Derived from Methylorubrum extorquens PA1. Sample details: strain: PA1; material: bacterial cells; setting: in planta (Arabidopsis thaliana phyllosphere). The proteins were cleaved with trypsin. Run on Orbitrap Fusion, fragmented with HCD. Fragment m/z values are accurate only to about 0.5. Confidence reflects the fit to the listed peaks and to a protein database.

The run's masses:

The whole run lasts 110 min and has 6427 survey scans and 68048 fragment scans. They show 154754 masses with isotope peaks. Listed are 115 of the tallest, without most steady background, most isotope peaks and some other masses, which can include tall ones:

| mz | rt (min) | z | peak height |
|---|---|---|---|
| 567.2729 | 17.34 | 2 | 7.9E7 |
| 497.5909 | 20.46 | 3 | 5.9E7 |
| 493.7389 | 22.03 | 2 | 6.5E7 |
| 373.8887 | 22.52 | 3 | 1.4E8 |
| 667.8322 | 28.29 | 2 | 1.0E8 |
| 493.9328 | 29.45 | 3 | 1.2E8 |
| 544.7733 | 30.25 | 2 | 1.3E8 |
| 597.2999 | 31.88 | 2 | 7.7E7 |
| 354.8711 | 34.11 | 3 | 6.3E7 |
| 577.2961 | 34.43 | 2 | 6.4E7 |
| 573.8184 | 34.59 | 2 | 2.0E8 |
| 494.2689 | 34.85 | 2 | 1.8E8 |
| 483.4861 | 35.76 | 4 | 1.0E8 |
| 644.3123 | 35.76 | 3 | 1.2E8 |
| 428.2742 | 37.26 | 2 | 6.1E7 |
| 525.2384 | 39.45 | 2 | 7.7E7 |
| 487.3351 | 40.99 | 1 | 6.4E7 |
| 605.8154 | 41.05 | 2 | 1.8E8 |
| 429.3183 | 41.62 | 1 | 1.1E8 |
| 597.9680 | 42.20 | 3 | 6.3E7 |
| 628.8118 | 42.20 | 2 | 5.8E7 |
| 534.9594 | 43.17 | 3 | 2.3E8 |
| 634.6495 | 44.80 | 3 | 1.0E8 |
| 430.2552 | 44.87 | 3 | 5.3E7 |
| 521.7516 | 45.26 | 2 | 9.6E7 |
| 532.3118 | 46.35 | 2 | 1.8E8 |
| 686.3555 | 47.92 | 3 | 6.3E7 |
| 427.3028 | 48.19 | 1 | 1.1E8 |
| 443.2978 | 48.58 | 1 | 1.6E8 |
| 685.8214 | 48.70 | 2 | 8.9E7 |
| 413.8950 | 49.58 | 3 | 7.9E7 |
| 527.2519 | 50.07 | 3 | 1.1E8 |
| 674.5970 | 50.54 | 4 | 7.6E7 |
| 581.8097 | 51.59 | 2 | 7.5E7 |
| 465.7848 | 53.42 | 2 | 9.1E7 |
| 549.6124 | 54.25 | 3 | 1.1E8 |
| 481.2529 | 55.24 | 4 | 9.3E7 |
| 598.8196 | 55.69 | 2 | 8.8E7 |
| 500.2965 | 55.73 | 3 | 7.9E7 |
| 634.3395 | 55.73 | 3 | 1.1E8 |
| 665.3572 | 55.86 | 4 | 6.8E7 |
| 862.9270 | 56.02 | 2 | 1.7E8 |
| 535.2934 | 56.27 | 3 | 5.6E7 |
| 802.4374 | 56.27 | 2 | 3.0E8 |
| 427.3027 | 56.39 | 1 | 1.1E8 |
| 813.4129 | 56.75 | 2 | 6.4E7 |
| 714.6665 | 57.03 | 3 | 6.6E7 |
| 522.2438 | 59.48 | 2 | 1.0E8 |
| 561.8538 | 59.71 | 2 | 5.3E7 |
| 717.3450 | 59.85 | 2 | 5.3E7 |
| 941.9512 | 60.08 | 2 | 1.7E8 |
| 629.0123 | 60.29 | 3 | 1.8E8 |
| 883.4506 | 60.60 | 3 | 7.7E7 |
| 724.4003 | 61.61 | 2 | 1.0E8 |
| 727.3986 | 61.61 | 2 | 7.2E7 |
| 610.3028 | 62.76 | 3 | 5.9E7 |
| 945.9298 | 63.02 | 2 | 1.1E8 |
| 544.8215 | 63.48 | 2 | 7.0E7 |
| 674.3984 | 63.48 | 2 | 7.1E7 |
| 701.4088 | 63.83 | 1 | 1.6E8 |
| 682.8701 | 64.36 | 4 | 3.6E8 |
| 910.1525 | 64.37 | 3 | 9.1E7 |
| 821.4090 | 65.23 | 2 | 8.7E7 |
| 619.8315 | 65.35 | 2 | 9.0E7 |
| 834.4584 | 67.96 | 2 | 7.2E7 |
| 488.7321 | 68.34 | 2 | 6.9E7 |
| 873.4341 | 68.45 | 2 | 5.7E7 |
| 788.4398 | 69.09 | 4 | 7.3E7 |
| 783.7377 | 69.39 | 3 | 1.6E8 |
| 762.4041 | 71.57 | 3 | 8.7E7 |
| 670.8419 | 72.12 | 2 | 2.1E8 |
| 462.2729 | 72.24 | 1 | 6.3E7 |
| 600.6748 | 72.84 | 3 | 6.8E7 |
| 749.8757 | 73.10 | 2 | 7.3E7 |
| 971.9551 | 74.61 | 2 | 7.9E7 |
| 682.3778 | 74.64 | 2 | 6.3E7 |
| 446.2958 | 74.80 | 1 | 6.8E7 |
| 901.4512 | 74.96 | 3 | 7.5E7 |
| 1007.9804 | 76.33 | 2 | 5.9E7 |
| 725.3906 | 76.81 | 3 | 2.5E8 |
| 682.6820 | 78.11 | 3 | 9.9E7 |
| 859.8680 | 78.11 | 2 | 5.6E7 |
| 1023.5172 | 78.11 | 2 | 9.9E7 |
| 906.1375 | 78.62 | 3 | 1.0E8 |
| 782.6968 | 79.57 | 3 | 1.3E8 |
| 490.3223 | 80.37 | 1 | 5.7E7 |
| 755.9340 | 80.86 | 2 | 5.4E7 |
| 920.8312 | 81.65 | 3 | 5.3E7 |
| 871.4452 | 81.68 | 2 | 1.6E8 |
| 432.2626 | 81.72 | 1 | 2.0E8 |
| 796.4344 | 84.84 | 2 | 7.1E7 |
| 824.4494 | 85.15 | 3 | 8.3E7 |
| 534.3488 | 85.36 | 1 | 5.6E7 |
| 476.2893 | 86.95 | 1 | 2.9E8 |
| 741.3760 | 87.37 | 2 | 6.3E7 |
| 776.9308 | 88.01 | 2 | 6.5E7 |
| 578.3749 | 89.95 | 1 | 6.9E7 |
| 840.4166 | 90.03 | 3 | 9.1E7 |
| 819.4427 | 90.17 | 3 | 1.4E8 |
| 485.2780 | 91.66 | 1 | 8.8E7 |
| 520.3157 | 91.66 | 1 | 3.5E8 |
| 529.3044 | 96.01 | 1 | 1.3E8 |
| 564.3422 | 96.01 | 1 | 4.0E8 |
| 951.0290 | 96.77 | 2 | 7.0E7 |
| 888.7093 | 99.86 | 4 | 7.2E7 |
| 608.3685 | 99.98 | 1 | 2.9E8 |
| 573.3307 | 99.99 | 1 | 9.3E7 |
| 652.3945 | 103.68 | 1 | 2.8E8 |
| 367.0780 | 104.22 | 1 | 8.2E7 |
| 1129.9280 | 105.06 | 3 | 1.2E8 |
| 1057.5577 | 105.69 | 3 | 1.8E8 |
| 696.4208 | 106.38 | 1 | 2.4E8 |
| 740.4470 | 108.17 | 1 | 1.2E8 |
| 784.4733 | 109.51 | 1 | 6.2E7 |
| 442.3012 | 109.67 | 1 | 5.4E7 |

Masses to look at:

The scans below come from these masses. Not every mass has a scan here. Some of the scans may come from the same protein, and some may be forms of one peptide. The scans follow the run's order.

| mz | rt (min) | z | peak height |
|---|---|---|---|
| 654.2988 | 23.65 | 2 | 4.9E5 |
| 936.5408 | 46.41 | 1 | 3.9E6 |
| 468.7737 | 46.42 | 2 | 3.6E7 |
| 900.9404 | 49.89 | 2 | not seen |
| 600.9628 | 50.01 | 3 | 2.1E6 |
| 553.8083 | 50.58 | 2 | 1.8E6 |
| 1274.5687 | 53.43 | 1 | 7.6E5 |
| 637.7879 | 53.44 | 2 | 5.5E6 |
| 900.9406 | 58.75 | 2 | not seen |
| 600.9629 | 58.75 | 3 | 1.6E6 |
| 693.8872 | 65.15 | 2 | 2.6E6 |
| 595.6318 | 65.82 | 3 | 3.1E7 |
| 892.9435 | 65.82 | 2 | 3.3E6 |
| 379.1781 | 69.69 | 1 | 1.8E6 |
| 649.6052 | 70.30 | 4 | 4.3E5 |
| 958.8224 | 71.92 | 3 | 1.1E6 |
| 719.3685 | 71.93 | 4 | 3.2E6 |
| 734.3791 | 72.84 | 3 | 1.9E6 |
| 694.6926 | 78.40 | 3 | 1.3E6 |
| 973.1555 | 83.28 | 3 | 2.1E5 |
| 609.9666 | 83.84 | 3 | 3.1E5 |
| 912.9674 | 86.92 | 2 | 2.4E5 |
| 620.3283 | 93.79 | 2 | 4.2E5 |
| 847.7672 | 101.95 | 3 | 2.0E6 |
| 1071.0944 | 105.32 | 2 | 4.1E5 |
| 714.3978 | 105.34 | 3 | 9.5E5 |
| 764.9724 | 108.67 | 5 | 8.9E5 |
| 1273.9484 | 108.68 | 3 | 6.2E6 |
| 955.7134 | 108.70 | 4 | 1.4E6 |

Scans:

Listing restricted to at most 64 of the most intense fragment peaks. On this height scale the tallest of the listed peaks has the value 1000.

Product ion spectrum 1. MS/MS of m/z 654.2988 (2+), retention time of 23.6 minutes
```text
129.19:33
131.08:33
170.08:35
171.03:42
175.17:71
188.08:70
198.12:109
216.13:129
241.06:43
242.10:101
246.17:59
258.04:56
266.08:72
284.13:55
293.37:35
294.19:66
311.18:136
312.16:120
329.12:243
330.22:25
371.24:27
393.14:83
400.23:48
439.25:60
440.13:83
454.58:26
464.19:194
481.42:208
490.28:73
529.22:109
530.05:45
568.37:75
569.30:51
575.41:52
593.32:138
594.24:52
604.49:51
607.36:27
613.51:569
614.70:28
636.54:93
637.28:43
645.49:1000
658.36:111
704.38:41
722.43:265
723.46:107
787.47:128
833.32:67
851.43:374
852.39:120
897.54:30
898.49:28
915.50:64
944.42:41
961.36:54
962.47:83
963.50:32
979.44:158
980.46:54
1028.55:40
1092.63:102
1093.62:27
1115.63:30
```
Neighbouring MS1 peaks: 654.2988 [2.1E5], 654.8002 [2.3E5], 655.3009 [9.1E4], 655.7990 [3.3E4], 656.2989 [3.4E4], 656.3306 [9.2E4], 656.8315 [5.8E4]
Interpreted peaks: 175.17 (y1 +R); 246.17 (y2 +A); 393.14 (y3 +M(+15.99)); 464.19 (y4 +A); 593.32 (y5 +E); 722.43 (y6 +E); 851.43 (y7 +E); 979.44 (y8 +Q); 490.28 (y8^2); 1092.63 (y9 +L); 216.13 (b2 +QS); 329.12 (b3 +L); 915.50 (b8); 575.41 (y5-H2O); 704.38 (y6-H2O); 833.32 (y7-H2O); 961.36 (y8-H2O); 962.47 (y8-NH3); 481.42 (y8-H2O^2); 198.12 (b2-H2O); 311.18 (b3-H2O); 439.25 (b4-H2O); 440.13 (b4-NH3); 568.37 (b5-H2O); 897.54 (b8-H2O); 1115.63 (b10-H2O); 188.08 (a2); 645.49 (precursor-H2O^2); 594.24 (y5 isotope); 723.46 (y6 isotope); 852.39 (y7 isotope); 963.50 (y8-NH3 isotope); 980.46 (y8 isotope); 1093.62 (y9 isotope)
Possible identities:
#1 QSLQEEEAM(+15.99)AR	99%

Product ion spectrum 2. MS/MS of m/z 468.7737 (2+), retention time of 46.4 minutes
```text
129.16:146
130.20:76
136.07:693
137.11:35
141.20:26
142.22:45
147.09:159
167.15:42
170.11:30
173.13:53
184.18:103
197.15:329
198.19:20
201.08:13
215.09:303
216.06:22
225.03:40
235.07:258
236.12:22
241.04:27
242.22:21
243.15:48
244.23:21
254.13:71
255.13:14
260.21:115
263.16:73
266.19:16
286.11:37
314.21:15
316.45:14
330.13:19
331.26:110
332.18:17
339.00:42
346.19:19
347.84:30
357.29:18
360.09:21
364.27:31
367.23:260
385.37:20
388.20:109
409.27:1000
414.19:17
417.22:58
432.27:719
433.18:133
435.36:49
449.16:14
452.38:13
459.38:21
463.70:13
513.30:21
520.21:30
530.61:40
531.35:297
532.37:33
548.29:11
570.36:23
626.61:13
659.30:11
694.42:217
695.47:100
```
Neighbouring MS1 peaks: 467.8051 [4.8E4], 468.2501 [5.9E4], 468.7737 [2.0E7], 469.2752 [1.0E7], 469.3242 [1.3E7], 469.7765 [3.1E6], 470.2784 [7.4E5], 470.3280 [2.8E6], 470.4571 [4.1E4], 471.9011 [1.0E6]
Interpreted peaks: 147.09 (y1 +K); 260.21 (y2 +L); 331.26 (y3 +A); 432.27 (y4 +T); 531.35 (y5 +V); 694.42 (y6 +Y); 129.16 (y1-H2O); 513.30 (y5-H2O); 225.03 (b2-H2O); 388.20 (b3-H2O); 215.09 (a2); 136.07 (Imm-Y); 433.18 (y4 isotope); 532.37 (y5 isotope); 695.47 (y6 isotope)
Possible identities:
#1 EIYVTALK	99%

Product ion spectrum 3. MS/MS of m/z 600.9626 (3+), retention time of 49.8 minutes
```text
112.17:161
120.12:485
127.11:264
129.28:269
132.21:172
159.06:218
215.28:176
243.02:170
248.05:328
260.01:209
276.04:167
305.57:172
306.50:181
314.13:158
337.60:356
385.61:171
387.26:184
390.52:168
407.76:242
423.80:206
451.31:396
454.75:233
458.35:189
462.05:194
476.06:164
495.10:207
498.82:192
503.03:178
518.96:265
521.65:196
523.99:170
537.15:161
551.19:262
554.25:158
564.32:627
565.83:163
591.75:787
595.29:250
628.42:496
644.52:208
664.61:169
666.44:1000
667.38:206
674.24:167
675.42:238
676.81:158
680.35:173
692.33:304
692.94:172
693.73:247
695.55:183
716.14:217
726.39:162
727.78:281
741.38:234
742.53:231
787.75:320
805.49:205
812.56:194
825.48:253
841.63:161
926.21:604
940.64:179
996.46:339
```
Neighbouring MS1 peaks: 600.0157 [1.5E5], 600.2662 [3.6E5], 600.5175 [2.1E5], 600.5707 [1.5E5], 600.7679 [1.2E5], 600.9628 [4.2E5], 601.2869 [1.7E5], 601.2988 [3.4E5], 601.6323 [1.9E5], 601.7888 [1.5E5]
Interpreted peaks: 451.31 (y3 +M(+15.99)ER); 564.32 (y4 +I); 692.33 (y5 +Q); 805.49 (y6 +L); 503.03 (y8^2 +QA); 666.44 (b6); 996.46 (b9 +MQA); 498.82 (b9^2); 595.29 (precursor-H2O^3); 667.38 (b6 isotope)
Possible identities:
#1 NTHALEMQALQIM(+15.99)ER	99%

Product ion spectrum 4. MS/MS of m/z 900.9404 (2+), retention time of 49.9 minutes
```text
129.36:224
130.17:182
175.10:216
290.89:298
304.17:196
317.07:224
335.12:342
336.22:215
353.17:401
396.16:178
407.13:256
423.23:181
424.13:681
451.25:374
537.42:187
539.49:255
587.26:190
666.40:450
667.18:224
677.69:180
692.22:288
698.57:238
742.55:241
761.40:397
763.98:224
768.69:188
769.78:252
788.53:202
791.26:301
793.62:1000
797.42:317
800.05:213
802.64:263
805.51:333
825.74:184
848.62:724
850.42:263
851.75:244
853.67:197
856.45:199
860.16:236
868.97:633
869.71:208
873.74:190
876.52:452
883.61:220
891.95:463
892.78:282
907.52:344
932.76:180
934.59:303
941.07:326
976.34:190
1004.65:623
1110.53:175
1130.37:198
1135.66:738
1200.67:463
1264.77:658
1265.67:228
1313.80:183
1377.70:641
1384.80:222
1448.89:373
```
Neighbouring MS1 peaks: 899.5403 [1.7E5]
The same neutral mass as scan 3, at another charge and at about the same time. Shared peaks include scan 3's b6, y3 and y6.
Interpreted peaks: 175.10 (y1 +R); 304.17 (y2 +E); 451.25 (y3 +M(+15.99)); 805.51 (y6 +LQI); 876.52 (y7 +A); 1004.65 (y8 +Q); 1135.66 (y9 +M); 1264.77 (y10 +E); 1377.70 (y11 +L); 1448.89 (y12 +A); 793.62 (y13^2 +H); 353.17 (b3 +NTH); 424.13 (b4 +A); 537.42 (b5 +L); 666.40 (b6 +E); 797.42 (b7 +M); 788.53 (y6-NH3); 335.12 (b3-H2O); 407.13 (b4-NH3); 396.16 (a4); 891.95 (precursor-H2O^2); 1265.67 (y10 isotope)
Possible identities:
#1 NTHALEMQALQIM(+15.99)ER	99%

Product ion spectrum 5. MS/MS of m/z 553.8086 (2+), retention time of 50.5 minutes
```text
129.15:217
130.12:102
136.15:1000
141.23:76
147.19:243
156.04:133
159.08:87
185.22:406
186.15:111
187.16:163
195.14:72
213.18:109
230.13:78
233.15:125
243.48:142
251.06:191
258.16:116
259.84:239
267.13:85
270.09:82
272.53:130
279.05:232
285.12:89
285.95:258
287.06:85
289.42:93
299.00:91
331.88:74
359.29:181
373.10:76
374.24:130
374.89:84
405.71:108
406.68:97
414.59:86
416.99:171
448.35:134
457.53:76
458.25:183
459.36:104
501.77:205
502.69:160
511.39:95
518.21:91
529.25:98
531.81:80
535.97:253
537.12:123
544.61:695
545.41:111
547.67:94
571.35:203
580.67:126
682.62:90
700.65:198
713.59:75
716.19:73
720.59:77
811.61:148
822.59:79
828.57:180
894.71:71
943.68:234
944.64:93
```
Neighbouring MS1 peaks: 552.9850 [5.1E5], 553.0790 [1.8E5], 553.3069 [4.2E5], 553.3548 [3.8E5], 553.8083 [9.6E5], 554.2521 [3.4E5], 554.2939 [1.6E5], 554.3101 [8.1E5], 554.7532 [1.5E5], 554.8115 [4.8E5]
Interpreted peaks: 147.19 (y1 +K); 359.29 (y3 +VI); 458.25 (y4 +V); 230.13 (y4^2); 571.35 (y5 +I); 700.65 (y6 +E); 828.57 (y7 +Q); 943.68 (y8 +D); 279.05 (b2 +YD); 129.15 (y1-H2O); 518.21 (b4-H2O); 251.06 (a2); 544.61 (precursor-H2O^2); 944.64 (y8 isotope)
Possible identities:
#1 YDQEIVVIK	99%

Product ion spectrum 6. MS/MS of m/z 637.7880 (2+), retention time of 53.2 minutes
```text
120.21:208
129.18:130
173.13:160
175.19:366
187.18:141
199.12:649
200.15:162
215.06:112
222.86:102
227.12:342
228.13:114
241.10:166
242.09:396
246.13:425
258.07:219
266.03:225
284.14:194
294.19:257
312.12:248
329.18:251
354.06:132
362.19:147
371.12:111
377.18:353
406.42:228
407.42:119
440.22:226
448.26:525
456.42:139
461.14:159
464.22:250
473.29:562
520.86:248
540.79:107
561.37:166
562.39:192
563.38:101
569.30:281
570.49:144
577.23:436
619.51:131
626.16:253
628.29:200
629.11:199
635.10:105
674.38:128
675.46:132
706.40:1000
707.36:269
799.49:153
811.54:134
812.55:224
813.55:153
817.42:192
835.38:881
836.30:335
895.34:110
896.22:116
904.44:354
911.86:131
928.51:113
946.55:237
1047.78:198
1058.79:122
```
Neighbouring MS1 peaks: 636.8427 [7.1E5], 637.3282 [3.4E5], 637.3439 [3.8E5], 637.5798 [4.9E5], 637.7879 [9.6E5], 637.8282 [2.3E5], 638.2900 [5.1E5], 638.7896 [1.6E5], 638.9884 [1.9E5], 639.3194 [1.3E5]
Interpreted peaks: 175.19 (y1 +R); 246.13 (y2 +A); 377.18 (y3 +M); 448.26 (y4 +A); 577.23 (y5 +E); 706.40 (y6 +E); 835.38 (y7 +E); 199.12 (b2 +(-17.03)-QS); 312.12 (b3 +L); 440.22 (b4 +Q); 569.30 (b5 +E); 294.19 (b3-H2O); 284.14 (a3); 707.36 (y6 isotope); 836.30 (y7 isotope)
Possible identities:
#1 (-17.03)-QSLQEEEAMAR	99%

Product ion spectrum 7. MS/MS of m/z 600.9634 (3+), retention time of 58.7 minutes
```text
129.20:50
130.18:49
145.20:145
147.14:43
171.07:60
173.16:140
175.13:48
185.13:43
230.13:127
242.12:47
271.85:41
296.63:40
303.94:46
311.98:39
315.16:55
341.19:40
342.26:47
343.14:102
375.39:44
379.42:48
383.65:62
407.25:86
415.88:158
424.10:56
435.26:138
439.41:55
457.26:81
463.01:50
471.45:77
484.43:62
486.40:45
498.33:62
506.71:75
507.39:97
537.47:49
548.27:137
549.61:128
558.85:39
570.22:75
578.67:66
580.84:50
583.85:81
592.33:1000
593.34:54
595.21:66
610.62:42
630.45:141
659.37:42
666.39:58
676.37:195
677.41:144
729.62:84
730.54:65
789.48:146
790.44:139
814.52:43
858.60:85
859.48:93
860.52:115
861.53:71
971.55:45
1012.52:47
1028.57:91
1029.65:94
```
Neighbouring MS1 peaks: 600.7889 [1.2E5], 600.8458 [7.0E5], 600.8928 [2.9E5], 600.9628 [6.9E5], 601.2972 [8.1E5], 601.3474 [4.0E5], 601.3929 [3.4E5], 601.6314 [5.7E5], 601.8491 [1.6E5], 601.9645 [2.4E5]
Same neutral mass as scan 4, in a different charge state, but 9 min later. A modification may sit on another residue here, which would move the fragments between the two sites. Recurring here: scan 4's b5, b6 and y1.
Interpreted peaks: 175.13 (y1 +R); 435.26 (y3 +ME); 548.27 (y4 +I); 676.37 (y5 +Q); 789.48 (y6 +L); 860.52 (y7 +A); 537.47 (b5); 666.39 (b6 +E); 471.45 (b8^2 +M(+15.99)Q); 1012.52 (b9 +A); 506.71 (b9^2); 659.37 (y5-NH3); 971.55 (y8-NH3); 407.25 (b7^2 or b4-NH3); 861.53 (y7 isotope)
Possible identities:
#1 NTHALEM(+15.99)QALQIMER	99%

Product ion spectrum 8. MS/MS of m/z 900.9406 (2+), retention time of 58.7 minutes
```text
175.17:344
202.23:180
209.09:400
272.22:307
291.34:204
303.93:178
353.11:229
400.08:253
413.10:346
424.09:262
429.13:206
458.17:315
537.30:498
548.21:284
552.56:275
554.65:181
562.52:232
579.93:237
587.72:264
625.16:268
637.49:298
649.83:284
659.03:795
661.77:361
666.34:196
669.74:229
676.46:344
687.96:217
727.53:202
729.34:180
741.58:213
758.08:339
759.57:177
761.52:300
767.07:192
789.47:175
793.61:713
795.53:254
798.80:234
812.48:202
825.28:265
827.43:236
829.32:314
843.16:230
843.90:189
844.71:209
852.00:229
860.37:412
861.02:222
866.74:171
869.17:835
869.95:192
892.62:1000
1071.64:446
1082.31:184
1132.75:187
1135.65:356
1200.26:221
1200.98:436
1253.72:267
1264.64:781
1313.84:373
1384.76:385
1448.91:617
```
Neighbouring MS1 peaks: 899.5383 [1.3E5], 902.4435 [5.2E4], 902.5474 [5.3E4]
The same precursor as scan 4, but 9 min later. A modification may sit on another residue here, which would move the fragments between the two sites. Shared peaks include scan 4's b4, b5, b6, y1, y9, y10, y12 and y13^2.
Interpreted peaks: 175.17 (y1 +R); 548.21 (y4 +IME); 676.46 (y5 +Q); 789.47 (y6 +L); 860.37 (y7 +A); 1135.65 (y9 +M(+15.99)Q); 1264.64 (y10 +E); 1448.91 (y12 +AL); 793.61 (y13^2 +H); 843.90 (y14^2 +T); 353.11 (b3 +NTH); 424.09 (b4 +A); 537.30 (b5 +L); 666.34 (b6 +E); 1253.72 (b11)
Possible identities:
#1 NTHALEM(+15.99)QALQIMER	99%

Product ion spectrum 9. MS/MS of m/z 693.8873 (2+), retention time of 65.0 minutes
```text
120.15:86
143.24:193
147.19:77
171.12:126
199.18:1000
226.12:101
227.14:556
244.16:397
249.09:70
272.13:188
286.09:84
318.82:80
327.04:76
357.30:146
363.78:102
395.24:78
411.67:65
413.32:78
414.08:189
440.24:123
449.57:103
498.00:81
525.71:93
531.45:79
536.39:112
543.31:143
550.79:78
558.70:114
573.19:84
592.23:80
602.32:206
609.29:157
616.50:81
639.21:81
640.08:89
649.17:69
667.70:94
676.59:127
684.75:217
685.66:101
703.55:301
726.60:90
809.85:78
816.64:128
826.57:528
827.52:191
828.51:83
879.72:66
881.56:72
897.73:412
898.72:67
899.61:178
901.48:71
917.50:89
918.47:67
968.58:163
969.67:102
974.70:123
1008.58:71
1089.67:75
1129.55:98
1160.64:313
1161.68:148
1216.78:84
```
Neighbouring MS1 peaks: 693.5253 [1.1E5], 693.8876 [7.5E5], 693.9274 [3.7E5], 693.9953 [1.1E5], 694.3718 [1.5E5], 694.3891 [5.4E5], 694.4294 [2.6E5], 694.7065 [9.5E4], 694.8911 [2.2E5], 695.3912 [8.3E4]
Interpreted peaks: 147.19 (y1 +K); 244.16 (y2 +P); 357.30 (y3 +I); 602.32 (y6 +GGM); 703.55 (y7 +T); 816.64 (y8 +I); 917.50 (y9 +T); 974.70 (y10 +G); 1089.67 (y11 +D); 1160.64 (y12 +A); 227.14 (b2 +LI); 413.32 (b4 +AD); 899.61 (b10); 226.12 (y2-H2O); 395.24 (b4-H2O); 881.56 (b10-H2O); 199.18 (a2); 543.31 (a6); 918.47 (y9 isotope); 1161.68 (y12 isotope)
Possible identities:
#1 LIADGTITGGMIPK	99%

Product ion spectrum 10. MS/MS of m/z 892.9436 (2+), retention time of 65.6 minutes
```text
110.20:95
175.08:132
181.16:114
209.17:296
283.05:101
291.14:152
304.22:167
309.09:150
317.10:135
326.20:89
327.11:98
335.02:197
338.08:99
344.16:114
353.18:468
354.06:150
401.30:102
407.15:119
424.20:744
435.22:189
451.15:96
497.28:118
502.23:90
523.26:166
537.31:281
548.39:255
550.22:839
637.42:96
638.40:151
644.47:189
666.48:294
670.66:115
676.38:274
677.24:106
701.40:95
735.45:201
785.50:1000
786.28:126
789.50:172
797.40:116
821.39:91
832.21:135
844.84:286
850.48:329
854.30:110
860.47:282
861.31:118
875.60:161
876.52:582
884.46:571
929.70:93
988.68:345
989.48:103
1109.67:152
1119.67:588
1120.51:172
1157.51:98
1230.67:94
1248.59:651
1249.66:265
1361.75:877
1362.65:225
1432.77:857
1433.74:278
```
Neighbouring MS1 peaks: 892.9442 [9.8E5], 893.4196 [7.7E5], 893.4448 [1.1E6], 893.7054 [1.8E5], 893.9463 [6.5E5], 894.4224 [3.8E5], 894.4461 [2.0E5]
Against scan 3, this peptide measures about 15.99 Da lighter. Shared peaks include that scan's b6. Moved by the same mass: that scan's y3 to 435.22, y4 to 548.39, y5 to 676.38, y6 to 789.50.
Interpreted peaks: 175.08 (y1 +R); 304.22 (y2 +E); 435.22 (y3 +M); 548.39 (y4 +I); 676.38 (y5 +Q); 789.50 (y6 +L); 860.47 (y7 +A); 988.68 (y8 +Q); 1119.67 (y9 +M); 1248.59 (y10 +E); 1361.75 (y11 +L); 1432.77 (y12 +A); 785.50 (y13^2 +H); 353.18 (b3 +NTH); 424.20 (b4 +A); 537.31 (b5 +L); 666.48 (b6 +E); 797.40 (b7 +M); 1109.67 (b10 +QAL); 1230.67 (y10-H2O); 407.15 (b4-NH3); 638.40 (a6); 110.20 (Imm-H); 354.06 (b3 isotope); 677.24 (y5 isotope); 861.31 (y7 isotope); 989.48 (y8 isotope); 1120.51 (y9 isotope); 1249.66 (y10 isotope); 1362.65 (y11 isotope); 1433.74 (y12 isotope)
Possible identities:
#1 NTHALEMQALQIMER	99%

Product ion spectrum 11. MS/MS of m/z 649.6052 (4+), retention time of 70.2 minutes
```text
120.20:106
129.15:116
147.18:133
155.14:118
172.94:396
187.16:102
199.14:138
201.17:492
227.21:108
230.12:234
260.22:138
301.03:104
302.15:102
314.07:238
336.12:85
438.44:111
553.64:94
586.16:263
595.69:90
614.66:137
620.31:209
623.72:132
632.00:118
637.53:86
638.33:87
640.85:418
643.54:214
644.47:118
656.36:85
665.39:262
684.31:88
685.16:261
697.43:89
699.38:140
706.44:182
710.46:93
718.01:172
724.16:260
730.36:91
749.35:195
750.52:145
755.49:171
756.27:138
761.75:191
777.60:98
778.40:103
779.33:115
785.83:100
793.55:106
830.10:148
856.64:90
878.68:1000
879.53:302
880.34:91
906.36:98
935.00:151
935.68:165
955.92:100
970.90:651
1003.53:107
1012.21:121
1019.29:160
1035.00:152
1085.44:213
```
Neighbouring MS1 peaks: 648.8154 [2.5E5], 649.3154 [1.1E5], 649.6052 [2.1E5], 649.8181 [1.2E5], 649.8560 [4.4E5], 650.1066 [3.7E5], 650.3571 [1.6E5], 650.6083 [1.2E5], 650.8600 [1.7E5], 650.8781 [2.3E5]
Interpreted peaks: 147.18 (y1 +K); 260.22 (y2 +I); 632.00 (y10^2); 830.10 (y13^2 +HMQ); 878.68 (y14^2 +P); 935.00 (y15^2 +L); 970.90 (y16^2 +A); 1085.44 (y18^2 +TQ); 201.17 (b2 +AE); 314.07 (b3 +I); 656.36 (b6 +LTQ); 129.15 (y1-H2O); 638.33 (b6-H2O); 710.46 (b7-NH3); 172.94 (a2); 761.75 (y12^2 or y19^3)
Possible identities:
#1 AEILTQALPHMQRYDQEIVVIK	99%

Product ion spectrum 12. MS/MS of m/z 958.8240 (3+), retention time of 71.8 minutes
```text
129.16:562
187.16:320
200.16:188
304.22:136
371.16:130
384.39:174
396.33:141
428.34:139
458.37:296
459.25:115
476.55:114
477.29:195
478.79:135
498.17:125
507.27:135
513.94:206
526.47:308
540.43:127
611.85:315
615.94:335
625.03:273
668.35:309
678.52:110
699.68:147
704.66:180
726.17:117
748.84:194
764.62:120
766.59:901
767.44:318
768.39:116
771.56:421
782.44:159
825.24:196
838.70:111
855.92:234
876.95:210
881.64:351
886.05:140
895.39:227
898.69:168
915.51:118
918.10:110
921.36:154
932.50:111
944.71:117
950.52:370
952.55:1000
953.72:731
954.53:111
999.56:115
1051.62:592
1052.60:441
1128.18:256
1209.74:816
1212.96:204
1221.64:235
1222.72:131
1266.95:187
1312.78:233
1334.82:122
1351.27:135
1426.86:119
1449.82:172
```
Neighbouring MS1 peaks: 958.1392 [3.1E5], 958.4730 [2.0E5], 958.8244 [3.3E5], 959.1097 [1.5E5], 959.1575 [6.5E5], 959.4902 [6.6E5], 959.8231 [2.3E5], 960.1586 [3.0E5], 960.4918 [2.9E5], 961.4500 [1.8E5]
Interpreted peaks: 304.22 (y2 +ER); 540.43 (y4 +HV); 766.59 (y6 +PE); 895.39 (y7 +E); 952.55 (y8 +G); 1051.62 (y9 +V); 526.47 (y9^2); 1221.64 (y11 +GL); 1334.82 (y12 +L); 1449.82 (y13 +D); 881.64 (y16^2 +QAI); 1266.95 (y23^2); 458.37 (b4); 1312.78 (b12); 855.92 (b16^2); 704.66 (b13-H2O^2); 187.16 (a2); 459.25 (b4 isotope); 767.44 (y6 isotope); 953.72 (y8 isotope); 1052.60 (y9 isotope); 1222.72 (y11 isotope)
Possible identities:
#1 TIKDPDSNIEQAIDLGLVGEPEHVER	99%

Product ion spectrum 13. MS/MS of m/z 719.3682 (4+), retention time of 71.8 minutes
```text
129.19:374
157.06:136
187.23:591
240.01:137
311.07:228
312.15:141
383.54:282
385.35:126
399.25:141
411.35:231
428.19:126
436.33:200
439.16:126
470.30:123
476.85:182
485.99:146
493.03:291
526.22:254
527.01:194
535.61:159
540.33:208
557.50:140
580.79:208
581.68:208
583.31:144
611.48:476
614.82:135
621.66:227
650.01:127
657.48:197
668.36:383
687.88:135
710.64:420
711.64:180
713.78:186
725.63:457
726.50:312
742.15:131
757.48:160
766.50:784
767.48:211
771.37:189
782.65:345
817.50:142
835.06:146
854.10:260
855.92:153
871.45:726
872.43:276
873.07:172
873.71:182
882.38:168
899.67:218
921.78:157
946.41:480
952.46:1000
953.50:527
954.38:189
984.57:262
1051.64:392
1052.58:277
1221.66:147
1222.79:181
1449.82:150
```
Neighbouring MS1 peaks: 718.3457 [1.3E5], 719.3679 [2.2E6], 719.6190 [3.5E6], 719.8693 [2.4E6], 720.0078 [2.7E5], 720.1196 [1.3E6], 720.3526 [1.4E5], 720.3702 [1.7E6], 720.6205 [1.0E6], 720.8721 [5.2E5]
Same neutral mass as scan 12, in a different charge state and at about the same time. Shared peaks include scan 12's b16^2, y4, y6, y8, y9, y11 and y13.
Interpreted peaks: 540.33 (y4); 766.50 (y6 +PE); 952.46 (y8 +GE); 476.85 (y8^2); 1051.64 (y9 +V); 1221.66 (y11 +GL); 611.48 (y11^2); 1449.82 (y13 +DL); 725.63 (y13^2); 817.50 (y15^2 +AI); 946.41 (y17^2 +EQ); 757.48 (b7); 871.45 (b8 +N); 436.33 (b8^2); 984.57 (b9 +I); 493.03 (b9^2); 557.50 (b10^2 +E); 713.78 (b13^2 +QAI); 771.37 (b14^2 +D); 855.92 (b16^2 +LG); 385.35 (y3-H2O); 187.23 (a2); 767.48 (y6 isotope); 872.43 (b8 isotope); 953.50 (y8 isotope); 1052.58 (y9 isotope)
Possible identities:
#1 TIKDPDSNIEQAIDLGLVGEPEHVER	99%

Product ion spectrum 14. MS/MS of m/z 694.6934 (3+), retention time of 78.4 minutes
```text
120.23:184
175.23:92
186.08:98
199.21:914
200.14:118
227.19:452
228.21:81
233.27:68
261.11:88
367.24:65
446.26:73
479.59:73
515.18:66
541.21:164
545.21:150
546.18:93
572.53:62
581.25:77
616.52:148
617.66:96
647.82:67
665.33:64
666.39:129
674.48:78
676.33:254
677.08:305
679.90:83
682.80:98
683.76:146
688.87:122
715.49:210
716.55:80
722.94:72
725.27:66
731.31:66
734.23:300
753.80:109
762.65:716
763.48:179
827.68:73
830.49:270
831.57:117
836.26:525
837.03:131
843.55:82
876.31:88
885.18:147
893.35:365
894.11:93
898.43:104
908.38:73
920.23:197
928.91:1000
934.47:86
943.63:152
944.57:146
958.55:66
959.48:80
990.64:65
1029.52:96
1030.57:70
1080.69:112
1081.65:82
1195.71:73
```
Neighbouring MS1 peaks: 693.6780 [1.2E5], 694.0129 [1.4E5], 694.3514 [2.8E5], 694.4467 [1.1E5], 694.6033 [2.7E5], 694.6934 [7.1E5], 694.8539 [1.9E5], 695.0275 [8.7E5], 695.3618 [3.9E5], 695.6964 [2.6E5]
Interpreted peaks: 175.23 (y1 +R); 545.21 (y5); 715.49 (y7 +VA); 830.49 (y8 +D); 943.63 (y9 +I); 1080.69 (y10 +H); 541.21 (y10^2); 1195.71 (y11 +D); 647.82 (y12^2 +V); 676.33 (y13^2 +G); 227.19 (b2 +LI); 683.76 (b13^2); 199.21 (a2); 616.52 (y6 or b6); 120.23 (Imm-F); 716.55 (y7 isotope); 831.57 (y8 isotope); 1081.65 (y10 isotope)
Possible identities:
#1 LIANFGNGVDHIDVAGALER as its M+1 isotope	90%

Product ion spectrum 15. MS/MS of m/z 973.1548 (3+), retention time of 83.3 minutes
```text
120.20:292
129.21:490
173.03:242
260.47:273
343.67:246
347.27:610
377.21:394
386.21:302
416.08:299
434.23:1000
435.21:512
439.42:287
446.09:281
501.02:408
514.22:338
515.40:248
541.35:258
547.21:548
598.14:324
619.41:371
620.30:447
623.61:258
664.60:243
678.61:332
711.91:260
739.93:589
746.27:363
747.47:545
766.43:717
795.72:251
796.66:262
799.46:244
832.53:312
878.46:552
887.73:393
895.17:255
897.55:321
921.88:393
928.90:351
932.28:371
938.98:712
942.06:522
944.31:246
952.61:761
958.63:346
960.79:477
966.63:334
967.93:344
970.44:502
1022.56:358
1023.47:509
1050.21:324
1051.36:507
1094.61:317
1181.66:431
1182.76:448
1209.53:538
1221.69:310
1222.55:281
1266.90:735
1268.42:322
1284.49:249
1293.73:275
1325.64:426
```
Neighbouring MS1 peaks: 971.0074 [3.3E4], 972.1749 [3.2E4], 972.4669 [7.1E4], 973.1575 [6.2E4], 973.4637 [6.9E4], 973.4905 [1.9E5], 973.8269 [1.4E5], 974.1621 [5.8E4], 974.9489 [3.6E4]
Interpreted peaks: 766.43 (y6); 895.17 (y7 +E); 952.61 (y8 +G); 1051.36 (y9 +V); 1221.69 (y11 +GL); 1209.53 (y22^2); 1266.90 (y23^2 +D); 887.73 (y24^3 +K); 386.21 (b3 +(+43.01)-TIK); 598.14 (b5 +DP); 514.22 (b9^2); 1284.49 (b11 +EQ); 678.61 (b12^2 +A); 1222.55 (y11 isotope)
Possible identities:
#1 (+43.01)-TIKDPDSNIEQAIDLGLVGEPEHVER	35%

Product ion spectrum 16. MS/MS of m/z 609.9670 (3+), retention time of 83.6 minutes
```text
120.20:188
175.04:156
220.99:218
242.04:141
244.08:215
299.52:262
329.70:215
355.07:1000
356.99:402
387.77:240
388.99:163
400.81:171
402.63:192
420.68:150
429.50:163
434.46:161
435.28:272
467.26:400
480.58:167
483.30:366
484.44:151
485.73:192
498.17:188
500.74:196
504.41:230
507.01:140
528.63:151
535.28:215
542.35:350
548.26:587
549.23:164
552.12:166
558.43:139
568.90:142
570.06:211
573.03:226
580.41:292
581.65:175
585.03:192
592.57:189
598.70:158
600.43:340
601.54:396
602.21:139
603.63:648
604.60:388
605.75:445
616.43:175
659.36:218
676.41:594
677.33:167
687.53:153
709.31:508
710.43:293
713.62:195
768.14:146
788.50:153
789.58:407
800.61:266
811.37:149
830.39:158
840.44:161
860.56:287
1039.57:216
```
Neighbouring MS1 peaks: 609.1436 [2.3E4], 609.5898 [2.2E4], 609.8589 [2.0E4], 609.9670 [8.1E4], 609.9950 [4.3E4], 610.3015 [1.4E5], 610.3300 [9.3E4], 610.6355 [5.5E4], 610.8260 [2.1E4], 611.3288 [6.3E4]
Interpreted peaks: 175.04 (y1 +R); 435.28 (y3 +ME); 548.26 (y4 +I); 676.41 (y5 +Q); 789.58 (y6 +L); 860.56 (y7 +A); 467.26 (b4); 580.41 (b5 +L); 709.31 (b6 +E); 840.44 (b7 +M); 420.68 (b7^2); 1039.57 (b9 +QA); 659.36 (y5-NH3); 549.23 (y4 isotope); 677.33 (y5 isotope); 710.43 (b6 isotope)
Possible identities:
#1 (+43.01)-NTHALEMQALQIMER	50%

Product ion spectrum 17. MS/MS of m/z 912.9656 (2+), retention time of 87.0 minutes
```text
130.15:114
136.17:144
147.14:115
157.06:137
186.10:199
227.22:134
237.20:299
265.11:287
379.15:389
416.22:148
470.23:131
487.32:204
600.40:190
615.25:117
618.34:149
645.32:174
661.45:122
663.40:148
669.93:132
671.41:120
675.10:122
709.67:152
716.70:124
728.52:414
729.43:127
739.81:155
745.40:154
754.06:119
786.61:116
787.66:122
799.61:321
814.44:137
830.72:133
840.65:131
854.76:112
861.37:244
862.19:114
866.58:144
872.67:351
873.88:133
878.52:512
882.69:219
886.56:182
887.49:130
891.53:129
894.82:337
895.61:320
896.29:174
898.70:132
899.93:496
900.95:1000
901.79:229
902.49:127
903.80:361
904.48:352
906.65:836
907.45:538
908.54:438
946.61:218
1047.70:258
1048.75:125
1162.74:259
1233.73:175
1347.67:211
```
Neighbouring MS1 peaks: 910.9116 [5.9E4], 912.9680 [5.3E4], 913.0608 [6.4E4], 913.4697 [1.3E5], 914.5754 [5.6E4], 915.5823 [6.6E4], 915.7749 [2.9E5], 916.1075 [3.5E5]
Interpreted peaks: 416.22 (y4); 487.32 (y5 +A); 600.40 (y6 +I); 671.41 (y7 +A); 728.52 (y8 +G); 799.61 (y9 +A); 946.61 (y10 +F); 1047.70 (y11 +T); 1162.74 (y12 +D); 1233.73 (y13 +A); 1347.67 (y14 +N); 265.11 (b2 +TY); 379.15 (b3 +N); 663.40 (b6 +VNA); 157.06 (y1-H2O); 470.23 (y5-NH3); 645.32 (b6-H2O); 861.37 (b8-H2O); 237.20 (a2); 903.80 (precursor-H2O^2); 136.17 (Imm-Y); 729.43 (y8 isotope); 862.19 (b8-H2O isotope); 1048.75 (y11 isotope)
Possible identities:
#1 TYNVNADTFAGAIAGALR	99%

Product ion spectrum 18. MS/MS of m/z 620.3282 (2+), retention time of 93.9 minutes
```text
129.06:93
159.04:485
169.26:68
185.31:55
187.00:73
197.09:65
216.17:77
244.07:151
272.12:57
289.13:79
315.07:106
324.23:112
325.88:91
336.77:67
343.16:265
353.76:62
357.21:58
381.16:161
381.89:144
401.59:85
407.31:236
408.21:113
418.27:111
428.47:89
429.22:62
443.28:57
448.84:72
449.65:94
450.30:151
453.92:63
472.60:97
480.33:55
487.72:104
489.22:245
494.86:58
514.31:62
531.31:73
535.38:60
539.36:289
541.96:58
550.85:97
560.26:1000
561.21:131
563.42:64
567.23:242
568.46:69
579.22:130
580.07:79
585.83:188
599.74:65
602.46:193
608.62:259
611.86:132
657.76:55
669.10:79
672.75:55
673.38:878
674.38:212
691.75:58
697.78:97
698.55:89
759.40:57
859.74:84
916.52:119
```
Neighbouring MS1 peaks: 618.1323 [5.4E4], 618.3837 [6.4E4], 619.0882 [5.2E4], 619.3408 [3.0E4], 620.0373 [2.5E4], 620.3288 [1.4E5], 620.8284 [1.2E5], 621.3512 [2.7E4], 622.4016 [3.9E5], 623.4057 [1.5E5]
Interpreted peaks: 289.13 (y3 +GGR); 418.27 (y4 +E); 489.22 (y5 +A); 560.26 (y6 +A); 673.38 (y7 +I); 916.52 (y9 +GW); 324.23 (b3 +(-17.03)-QIV); 381.16 (b4 +G); 567.23 (b5 +W); 272.12 (y3-NH3); 197.09 (a2); 539.36 (a5); 159.04 (Imm-W); 561.21 (y6 isotope); 674.38 (y7 isotope)
Possible identities:
#1 (-17.03)-QIVGWIAAEGGR	99%

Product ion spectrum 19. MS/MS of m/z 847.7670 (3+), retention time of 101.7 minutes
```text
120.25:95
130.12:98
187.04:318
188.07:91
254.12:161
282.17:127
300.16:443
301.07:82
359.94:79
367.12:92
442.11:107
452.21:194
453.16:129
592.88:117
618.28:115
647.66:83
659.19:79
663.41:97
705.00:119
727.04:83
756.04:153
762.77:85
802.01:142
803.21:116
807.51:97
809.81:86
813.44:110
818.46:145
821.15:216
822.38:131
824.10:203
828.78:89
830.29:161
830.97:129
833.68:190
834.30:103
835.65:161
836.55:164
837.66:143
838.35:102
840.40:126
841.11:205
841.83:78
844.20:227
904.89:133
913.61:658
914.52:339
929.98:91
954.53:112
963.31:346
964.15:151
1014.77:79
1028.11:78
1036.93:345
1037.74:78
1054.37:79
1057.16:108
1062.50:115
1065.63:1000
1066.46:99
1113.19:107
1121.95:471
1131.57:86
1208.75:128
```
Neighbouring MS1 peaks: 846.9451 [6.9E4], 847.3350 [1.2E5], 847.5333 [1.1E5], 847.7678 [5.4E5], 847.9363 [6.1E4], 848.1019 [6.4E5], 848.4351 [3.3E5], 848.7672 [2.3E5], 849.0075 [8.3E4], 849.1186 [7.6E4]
Interpreted peaks: 1014.77 (y9); 1208.75 (y11 +GH); 762.77 (y14^2 +MAL); 1036.93 (y19^2); 1121.95 (y21^2 +LG); 187.04 (b2 +EG); 300.16 (b3 +I); 130.12 (y1-NH3); 282.17 (b3-H2O); 452.21 (b5-H2O); 1131.57 (b11-H2O); 913.61 (y8 or y17^2); 963.31 (y18^2 or b19^2); 841.83 (precursor-H2O^3); 120.25 (Imm-F)
Possible identities:
#1 EGILGFVGNMMALGHTPAQDEILK	90%

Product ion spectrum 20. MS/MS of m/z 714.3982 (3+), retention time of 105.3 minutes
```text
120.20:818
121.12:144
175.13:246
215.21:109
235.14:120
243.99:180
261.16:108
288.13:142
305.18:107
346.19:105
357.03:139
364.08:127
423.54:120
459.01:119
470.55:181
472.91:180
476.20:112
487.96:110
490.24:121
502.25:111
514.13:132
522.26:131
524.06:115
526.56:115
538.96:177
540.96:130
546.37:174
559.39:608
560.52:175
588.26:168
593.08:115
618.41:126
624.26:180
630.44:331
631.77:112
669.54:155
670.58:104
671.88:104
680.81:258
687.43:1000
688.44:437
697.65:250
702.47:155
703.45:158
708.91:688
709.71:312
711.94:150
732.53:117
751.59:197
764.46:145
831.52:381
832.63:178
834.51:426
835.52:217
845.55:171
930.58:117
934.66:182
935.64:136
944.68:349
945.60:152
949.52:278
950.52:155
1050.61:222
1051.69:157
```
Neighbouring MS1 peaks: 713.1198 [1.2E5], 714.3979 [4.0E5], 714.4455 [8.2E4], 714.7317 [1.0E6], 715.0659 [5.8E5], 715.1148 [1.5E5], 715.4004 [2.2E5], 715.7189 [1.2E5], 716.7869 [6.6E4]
Interpreted peaks: 175.13 (y1 +R); 288.13 (y2 +I); 502.25 (y4 +TL); 559.39 (y5 +G); 630.44 (y6 +A); 687.43 (y7 +G); 834.51 (y8 +F); 949.52 (y9 +D); 1050.61 (y10 +T); 476.20 (b5); 702.47 (b7 +LL); 831.52 (b8 +E); 944.68 (b9 +L); 472.91 (b9^2); 546.37 (b10^2 +F); 120.20 (Imm-F); 560.52 (y5 isotope); 688.44 (y7 isotope); 832.63 (b8 isotope); 835.52 (y8 isotope); 945.60 (b9 isotope); 950.52 (y9 isotope); 1051.69 (y10 isotope)
Possible identities:
#1 VPHAALLELFTDFGAGTLIR	99%

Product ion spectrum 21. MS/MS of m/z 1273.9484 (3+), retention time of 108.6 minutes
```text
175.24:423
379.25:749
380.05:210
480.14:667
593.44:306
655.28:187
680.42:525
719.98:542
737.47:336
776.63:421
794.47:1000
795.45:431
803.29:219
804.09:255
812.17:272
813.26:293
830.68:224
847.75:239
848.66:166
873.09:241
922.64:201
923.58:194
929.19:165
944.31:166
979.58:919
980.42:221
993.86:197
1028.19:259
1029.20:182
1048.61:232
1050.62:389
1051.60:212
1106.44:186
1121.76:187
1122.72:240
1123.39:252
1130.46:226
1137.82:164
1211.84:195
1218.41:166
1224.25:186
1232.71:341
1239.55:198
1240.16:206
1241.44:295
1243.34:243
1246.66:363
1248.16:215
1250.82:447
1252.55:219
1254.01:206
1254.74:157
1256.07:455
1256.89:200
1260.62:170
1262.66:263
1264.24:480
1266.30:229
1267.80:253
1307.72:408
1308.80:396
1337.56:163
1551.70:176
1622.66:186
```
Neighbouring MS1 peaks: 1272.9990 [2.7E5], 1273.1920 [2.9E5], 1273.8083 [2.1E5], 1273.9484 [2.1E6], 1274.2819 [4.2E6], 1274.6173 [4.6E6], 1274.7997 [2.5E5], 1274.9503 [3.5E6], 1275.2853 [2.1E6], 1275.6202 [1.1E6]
Interpreted peaks: 175.24 (y1 +R); 480.14 (y4 +TGF); 593.44 (y5 +L); 680.42 (y6 +S); 737.47 (y7 +G); 794.47 (y8 +G); 922.64 (y9 +Q); 979.58 (y10 +G); 1050.62 (y11 +A); 1121.76 (y12 +A); 1250.82 (y13 +E); 1307.72 (y14 +G); 1256.07 (y25^2); 1048.61 (b9); 655.28 (b11^2 +NF); 719.98 (b12^2 +E); 1551.70 (b13 +I); 776.63 (b13^2); 1622.66 (b14 +A); 812.17 (b14^2); 847.75 (b15^2 +A); 929.19 (b16^2 +Y); 993.86 (b17^2 +E); 1232.71 (y13-H2O); 1028.19 (b18-H2O^2); 379.25 (y3 or b3); 795.45 (y8 isotope); 980.42 (y10 isotope); 1051.60 (y11 isotope); 1308.80 (y14 isotope)
Possible identities:
#1 NTYANHAFENFEIAAYESLLTIGEAAGQGGSLTGFR	99%

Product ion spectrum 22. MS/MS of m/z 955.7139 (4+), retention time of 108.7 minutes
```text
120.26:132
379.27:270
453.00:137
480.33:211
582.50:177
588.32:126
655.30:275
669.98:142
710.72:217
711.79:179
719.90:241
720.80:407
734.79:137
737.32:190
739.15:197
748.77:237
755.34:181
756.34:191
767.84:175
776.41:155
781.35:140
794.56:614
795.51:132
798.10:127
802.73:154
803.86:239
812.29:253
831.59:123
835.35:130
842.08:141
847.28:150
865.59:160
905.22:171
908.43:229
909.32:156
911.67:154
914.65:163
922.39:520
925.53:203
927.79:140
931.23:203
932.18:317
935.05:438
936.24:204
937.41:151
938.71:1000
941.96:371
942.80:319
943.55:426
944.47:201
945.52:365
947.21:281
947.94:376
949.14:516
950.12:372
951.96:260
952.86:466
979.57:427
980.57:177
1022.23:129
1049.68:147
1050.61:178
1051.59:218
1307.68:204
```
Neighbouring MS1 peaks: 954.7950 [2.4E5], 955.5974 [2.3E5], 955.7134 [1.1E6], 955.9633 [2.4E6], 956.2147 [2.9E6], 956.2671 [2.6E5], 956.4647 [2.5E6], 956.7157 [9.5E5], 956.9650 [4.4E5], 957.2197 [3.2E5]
Same neutral mass as scan 21, in a different charge state and at about the same time. Recurring here: scan 21's b12^2, y4, y7, y8, y9, y10, y11 and y14.
Interpreted peaks: 480.33 (y4); 737.32 (y7 +GSL); 794.56 (y8 +G); 922.39 (y9 +Q); 979.57 (y10 +G); 1050.61 (y11 +A); 1307.68 (y14 +GEA); 655.30 (b11^2); 719.90 (b12^2 +E); 865.59 (y18-H2O^2); 755.34 (b7-NH3); 379.27 (y3 or b3); 776.41 (b13^2 or y8-H2O); 120.26 (Imm-F); 795.51 (y8 isotope); 980.57 (y10 isotope)
Possible identities:
#1 NTYANHAFENFEIAAYESLLTIGEAAGQGGSLTGFR	90%

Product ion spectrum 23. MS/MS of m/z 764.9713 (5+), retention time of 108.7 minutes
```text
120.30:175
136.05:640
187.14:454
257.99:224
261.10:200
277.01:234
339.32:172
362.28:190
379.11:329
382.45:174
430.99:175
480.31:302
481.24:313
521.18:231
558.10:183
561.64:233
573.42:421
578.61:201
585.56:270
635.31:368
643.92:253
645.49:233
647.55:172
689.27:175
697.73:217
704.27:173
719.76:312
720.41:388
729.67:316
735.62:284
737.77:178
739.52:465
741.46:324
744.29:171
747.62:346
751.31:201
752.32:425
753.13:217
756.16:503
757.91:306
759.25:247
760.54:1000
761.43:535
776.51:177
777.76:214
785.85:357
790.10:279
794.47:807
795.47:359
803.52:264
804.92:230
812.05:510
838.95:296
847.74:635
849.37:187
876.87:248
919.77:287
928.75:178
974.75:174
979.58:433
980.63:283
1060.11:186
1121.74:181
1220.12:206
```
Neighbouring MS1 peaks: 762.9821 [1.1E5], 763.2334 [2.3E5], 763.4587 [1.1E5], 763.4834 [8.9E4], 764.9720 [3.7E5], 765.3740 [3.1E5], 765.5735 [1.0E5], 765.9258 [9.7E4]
Interpreted peaks: 480.31 (y4); 794.47 (y8); 979.58 (y10 +GQ); 1121.74 (y12 +AA); 719.76 (b12^2); 812.05 (b14^2 +IA); 847.74 (b15^2 +A); 362.28 (y3-NH3 or b3-NH3); 379.11 (b3 or y3); 776.51 (b13^2 or y8-H2O); 136.05 (Imm-Y); 795.47 (y8 isotope); 980.63 (y10 isotope)
Possible identities:
#1 NTYANHAFENFEIAAYESLLTIGEAAGQGGSLTGFR as its M+1 isotope	85%

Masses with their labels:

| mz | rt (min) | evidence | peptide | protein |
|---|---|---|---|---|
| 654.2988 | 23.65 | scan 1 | QSLQEEEAM(+15.99)AR | Uncharacterized protein (A0A2N9AQH5) |
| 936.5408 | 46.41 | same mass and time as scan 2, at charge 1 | EIYVTALK | Uncharacterized protein (A0A2N9AQH5) |
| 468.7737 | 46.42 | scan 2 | EIYVTALK | Uncharacterized protein (A0A2N9AQH5) |
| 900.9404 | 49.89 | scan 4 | NTHALEMQALQIM(+15.99)ER | Uncharacterized protein (A0A2N9AQH5) |
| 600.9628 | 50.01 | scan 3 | NTHALEMQALQIM(+15.99)ER | Uncharacterized protein (A0A2N9AQH5) |
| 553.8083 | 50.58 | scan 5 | YDQEIVVIK | argB |
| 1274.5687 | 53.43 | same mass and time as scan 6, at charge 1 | (-17.03)-QSLQEEEAMAR | Uncharacterized protein (A0A2N9AQH5) |
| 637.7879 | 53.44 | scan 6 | (-17.03)-QSLQEEEAMAR | Uncharacterized protein (A0A2N9AQH5) |
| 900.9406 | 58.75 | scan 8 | NTHALEM(+15.99)QALQIMER | Uncharacterized protein (A0A2N9AQH5) |
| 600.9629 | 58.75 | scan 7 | NTHALEM(+15.99)QALQIMER | Uncharacterized protein (A0A2N9AQH5) |
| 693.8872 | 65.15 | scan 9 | LIADGTITGGMIPK | argB |
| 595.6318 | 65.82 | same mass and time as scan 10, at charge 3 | NTHALEMQALQIMER | Uncharacterized protein (A0A2N9AQH5) |
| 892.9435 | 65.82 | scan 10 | NTHALEMQALQIMER | Uncharacterized protein (A0A2N9AQH5) |
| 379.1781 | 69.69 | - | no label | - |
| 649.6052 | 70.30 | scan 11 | AEILTQALPHMQRYDQEIVVIK | argB |
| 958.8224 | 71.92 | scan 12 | TIKDPDSNIEQAIDLGLVGEPEHVER | argB |
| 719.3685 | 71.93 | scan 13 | TIKDPDSNIEQAIDLGLVGEPEHVER | argB |
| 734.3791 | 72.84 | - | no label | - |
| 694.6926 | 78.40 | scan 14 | LIANFGNGVDHIDVAGALER as its M+1 isotope | - |
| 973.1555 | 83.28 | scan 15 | (+43.01)-TIKDPDSNIEQAIDLGLVGEPEHVER (only a guess) | argB, if the peptide is right |
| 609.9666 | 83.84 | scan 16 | (+43.01)-NTHALEMQALQIMER (only a guess) | Uncharacterized protein (A0A2N9AQH5), if the peptide is right |
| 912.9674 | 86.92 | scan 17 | TYNVNADTFAGAIAGALR | argB |
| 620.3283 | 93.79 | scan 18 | (-17.03)-QIVGWIAAEGGR | argB |
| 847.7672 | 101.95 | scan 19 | EGILGFVGNMMALGHTPAQDEILK | Uncharacterized protein (A0A2N9AQH5) |
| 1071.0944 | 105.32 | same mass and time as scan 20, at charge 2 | VPHAALLELFTDFGAGTLIR | argB |
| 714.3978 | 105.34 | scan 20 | VPHAALLELFTDFGAGTLIR | argB |
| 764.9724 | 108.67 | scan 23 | NTYANHAFENFEIAAYESLLTIGEAAGQGGSLTGFR as its M+1 isotope | Uncharacterized protein (A0A2N9AQH5) |
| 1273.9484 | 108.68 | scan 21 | NTYANHAFENFEIAAYESLLTIGEAAGQGGSLTGFR | Uncharacterized protein (A0A2N9AQH5) |
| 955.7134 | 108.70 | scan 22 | NTYANHAFENFEIAAYESLLTIGEAAGQGGSLTGFR | Uncharacterized protein (A0A2N9AQH5) |

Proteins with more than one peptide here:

- Scans 1, 2, 3, 4, 6, 7, 8, 10, 19, 21, 22 and 23: 5 peptides of Uncharacterized protein (TK0001_3013, A0A2N9AQH5, Methylorubrum extorquens). These scans cover residues 7-29 and 74-144 of its 169 residues. Scan 16 may belong here too.
- Scans 5, 9, 11, 12, 13, 17, 18 and 20: 7 peptides of Acetylglutamate kinase (argB, A0A1P8QUI4, Methylorubrum extorquens). These scans cover residues 12-33, 111-122, 142-167, 193-210, 242-255 and 277-296 of its 298 residues. Scan 15 may belong here too.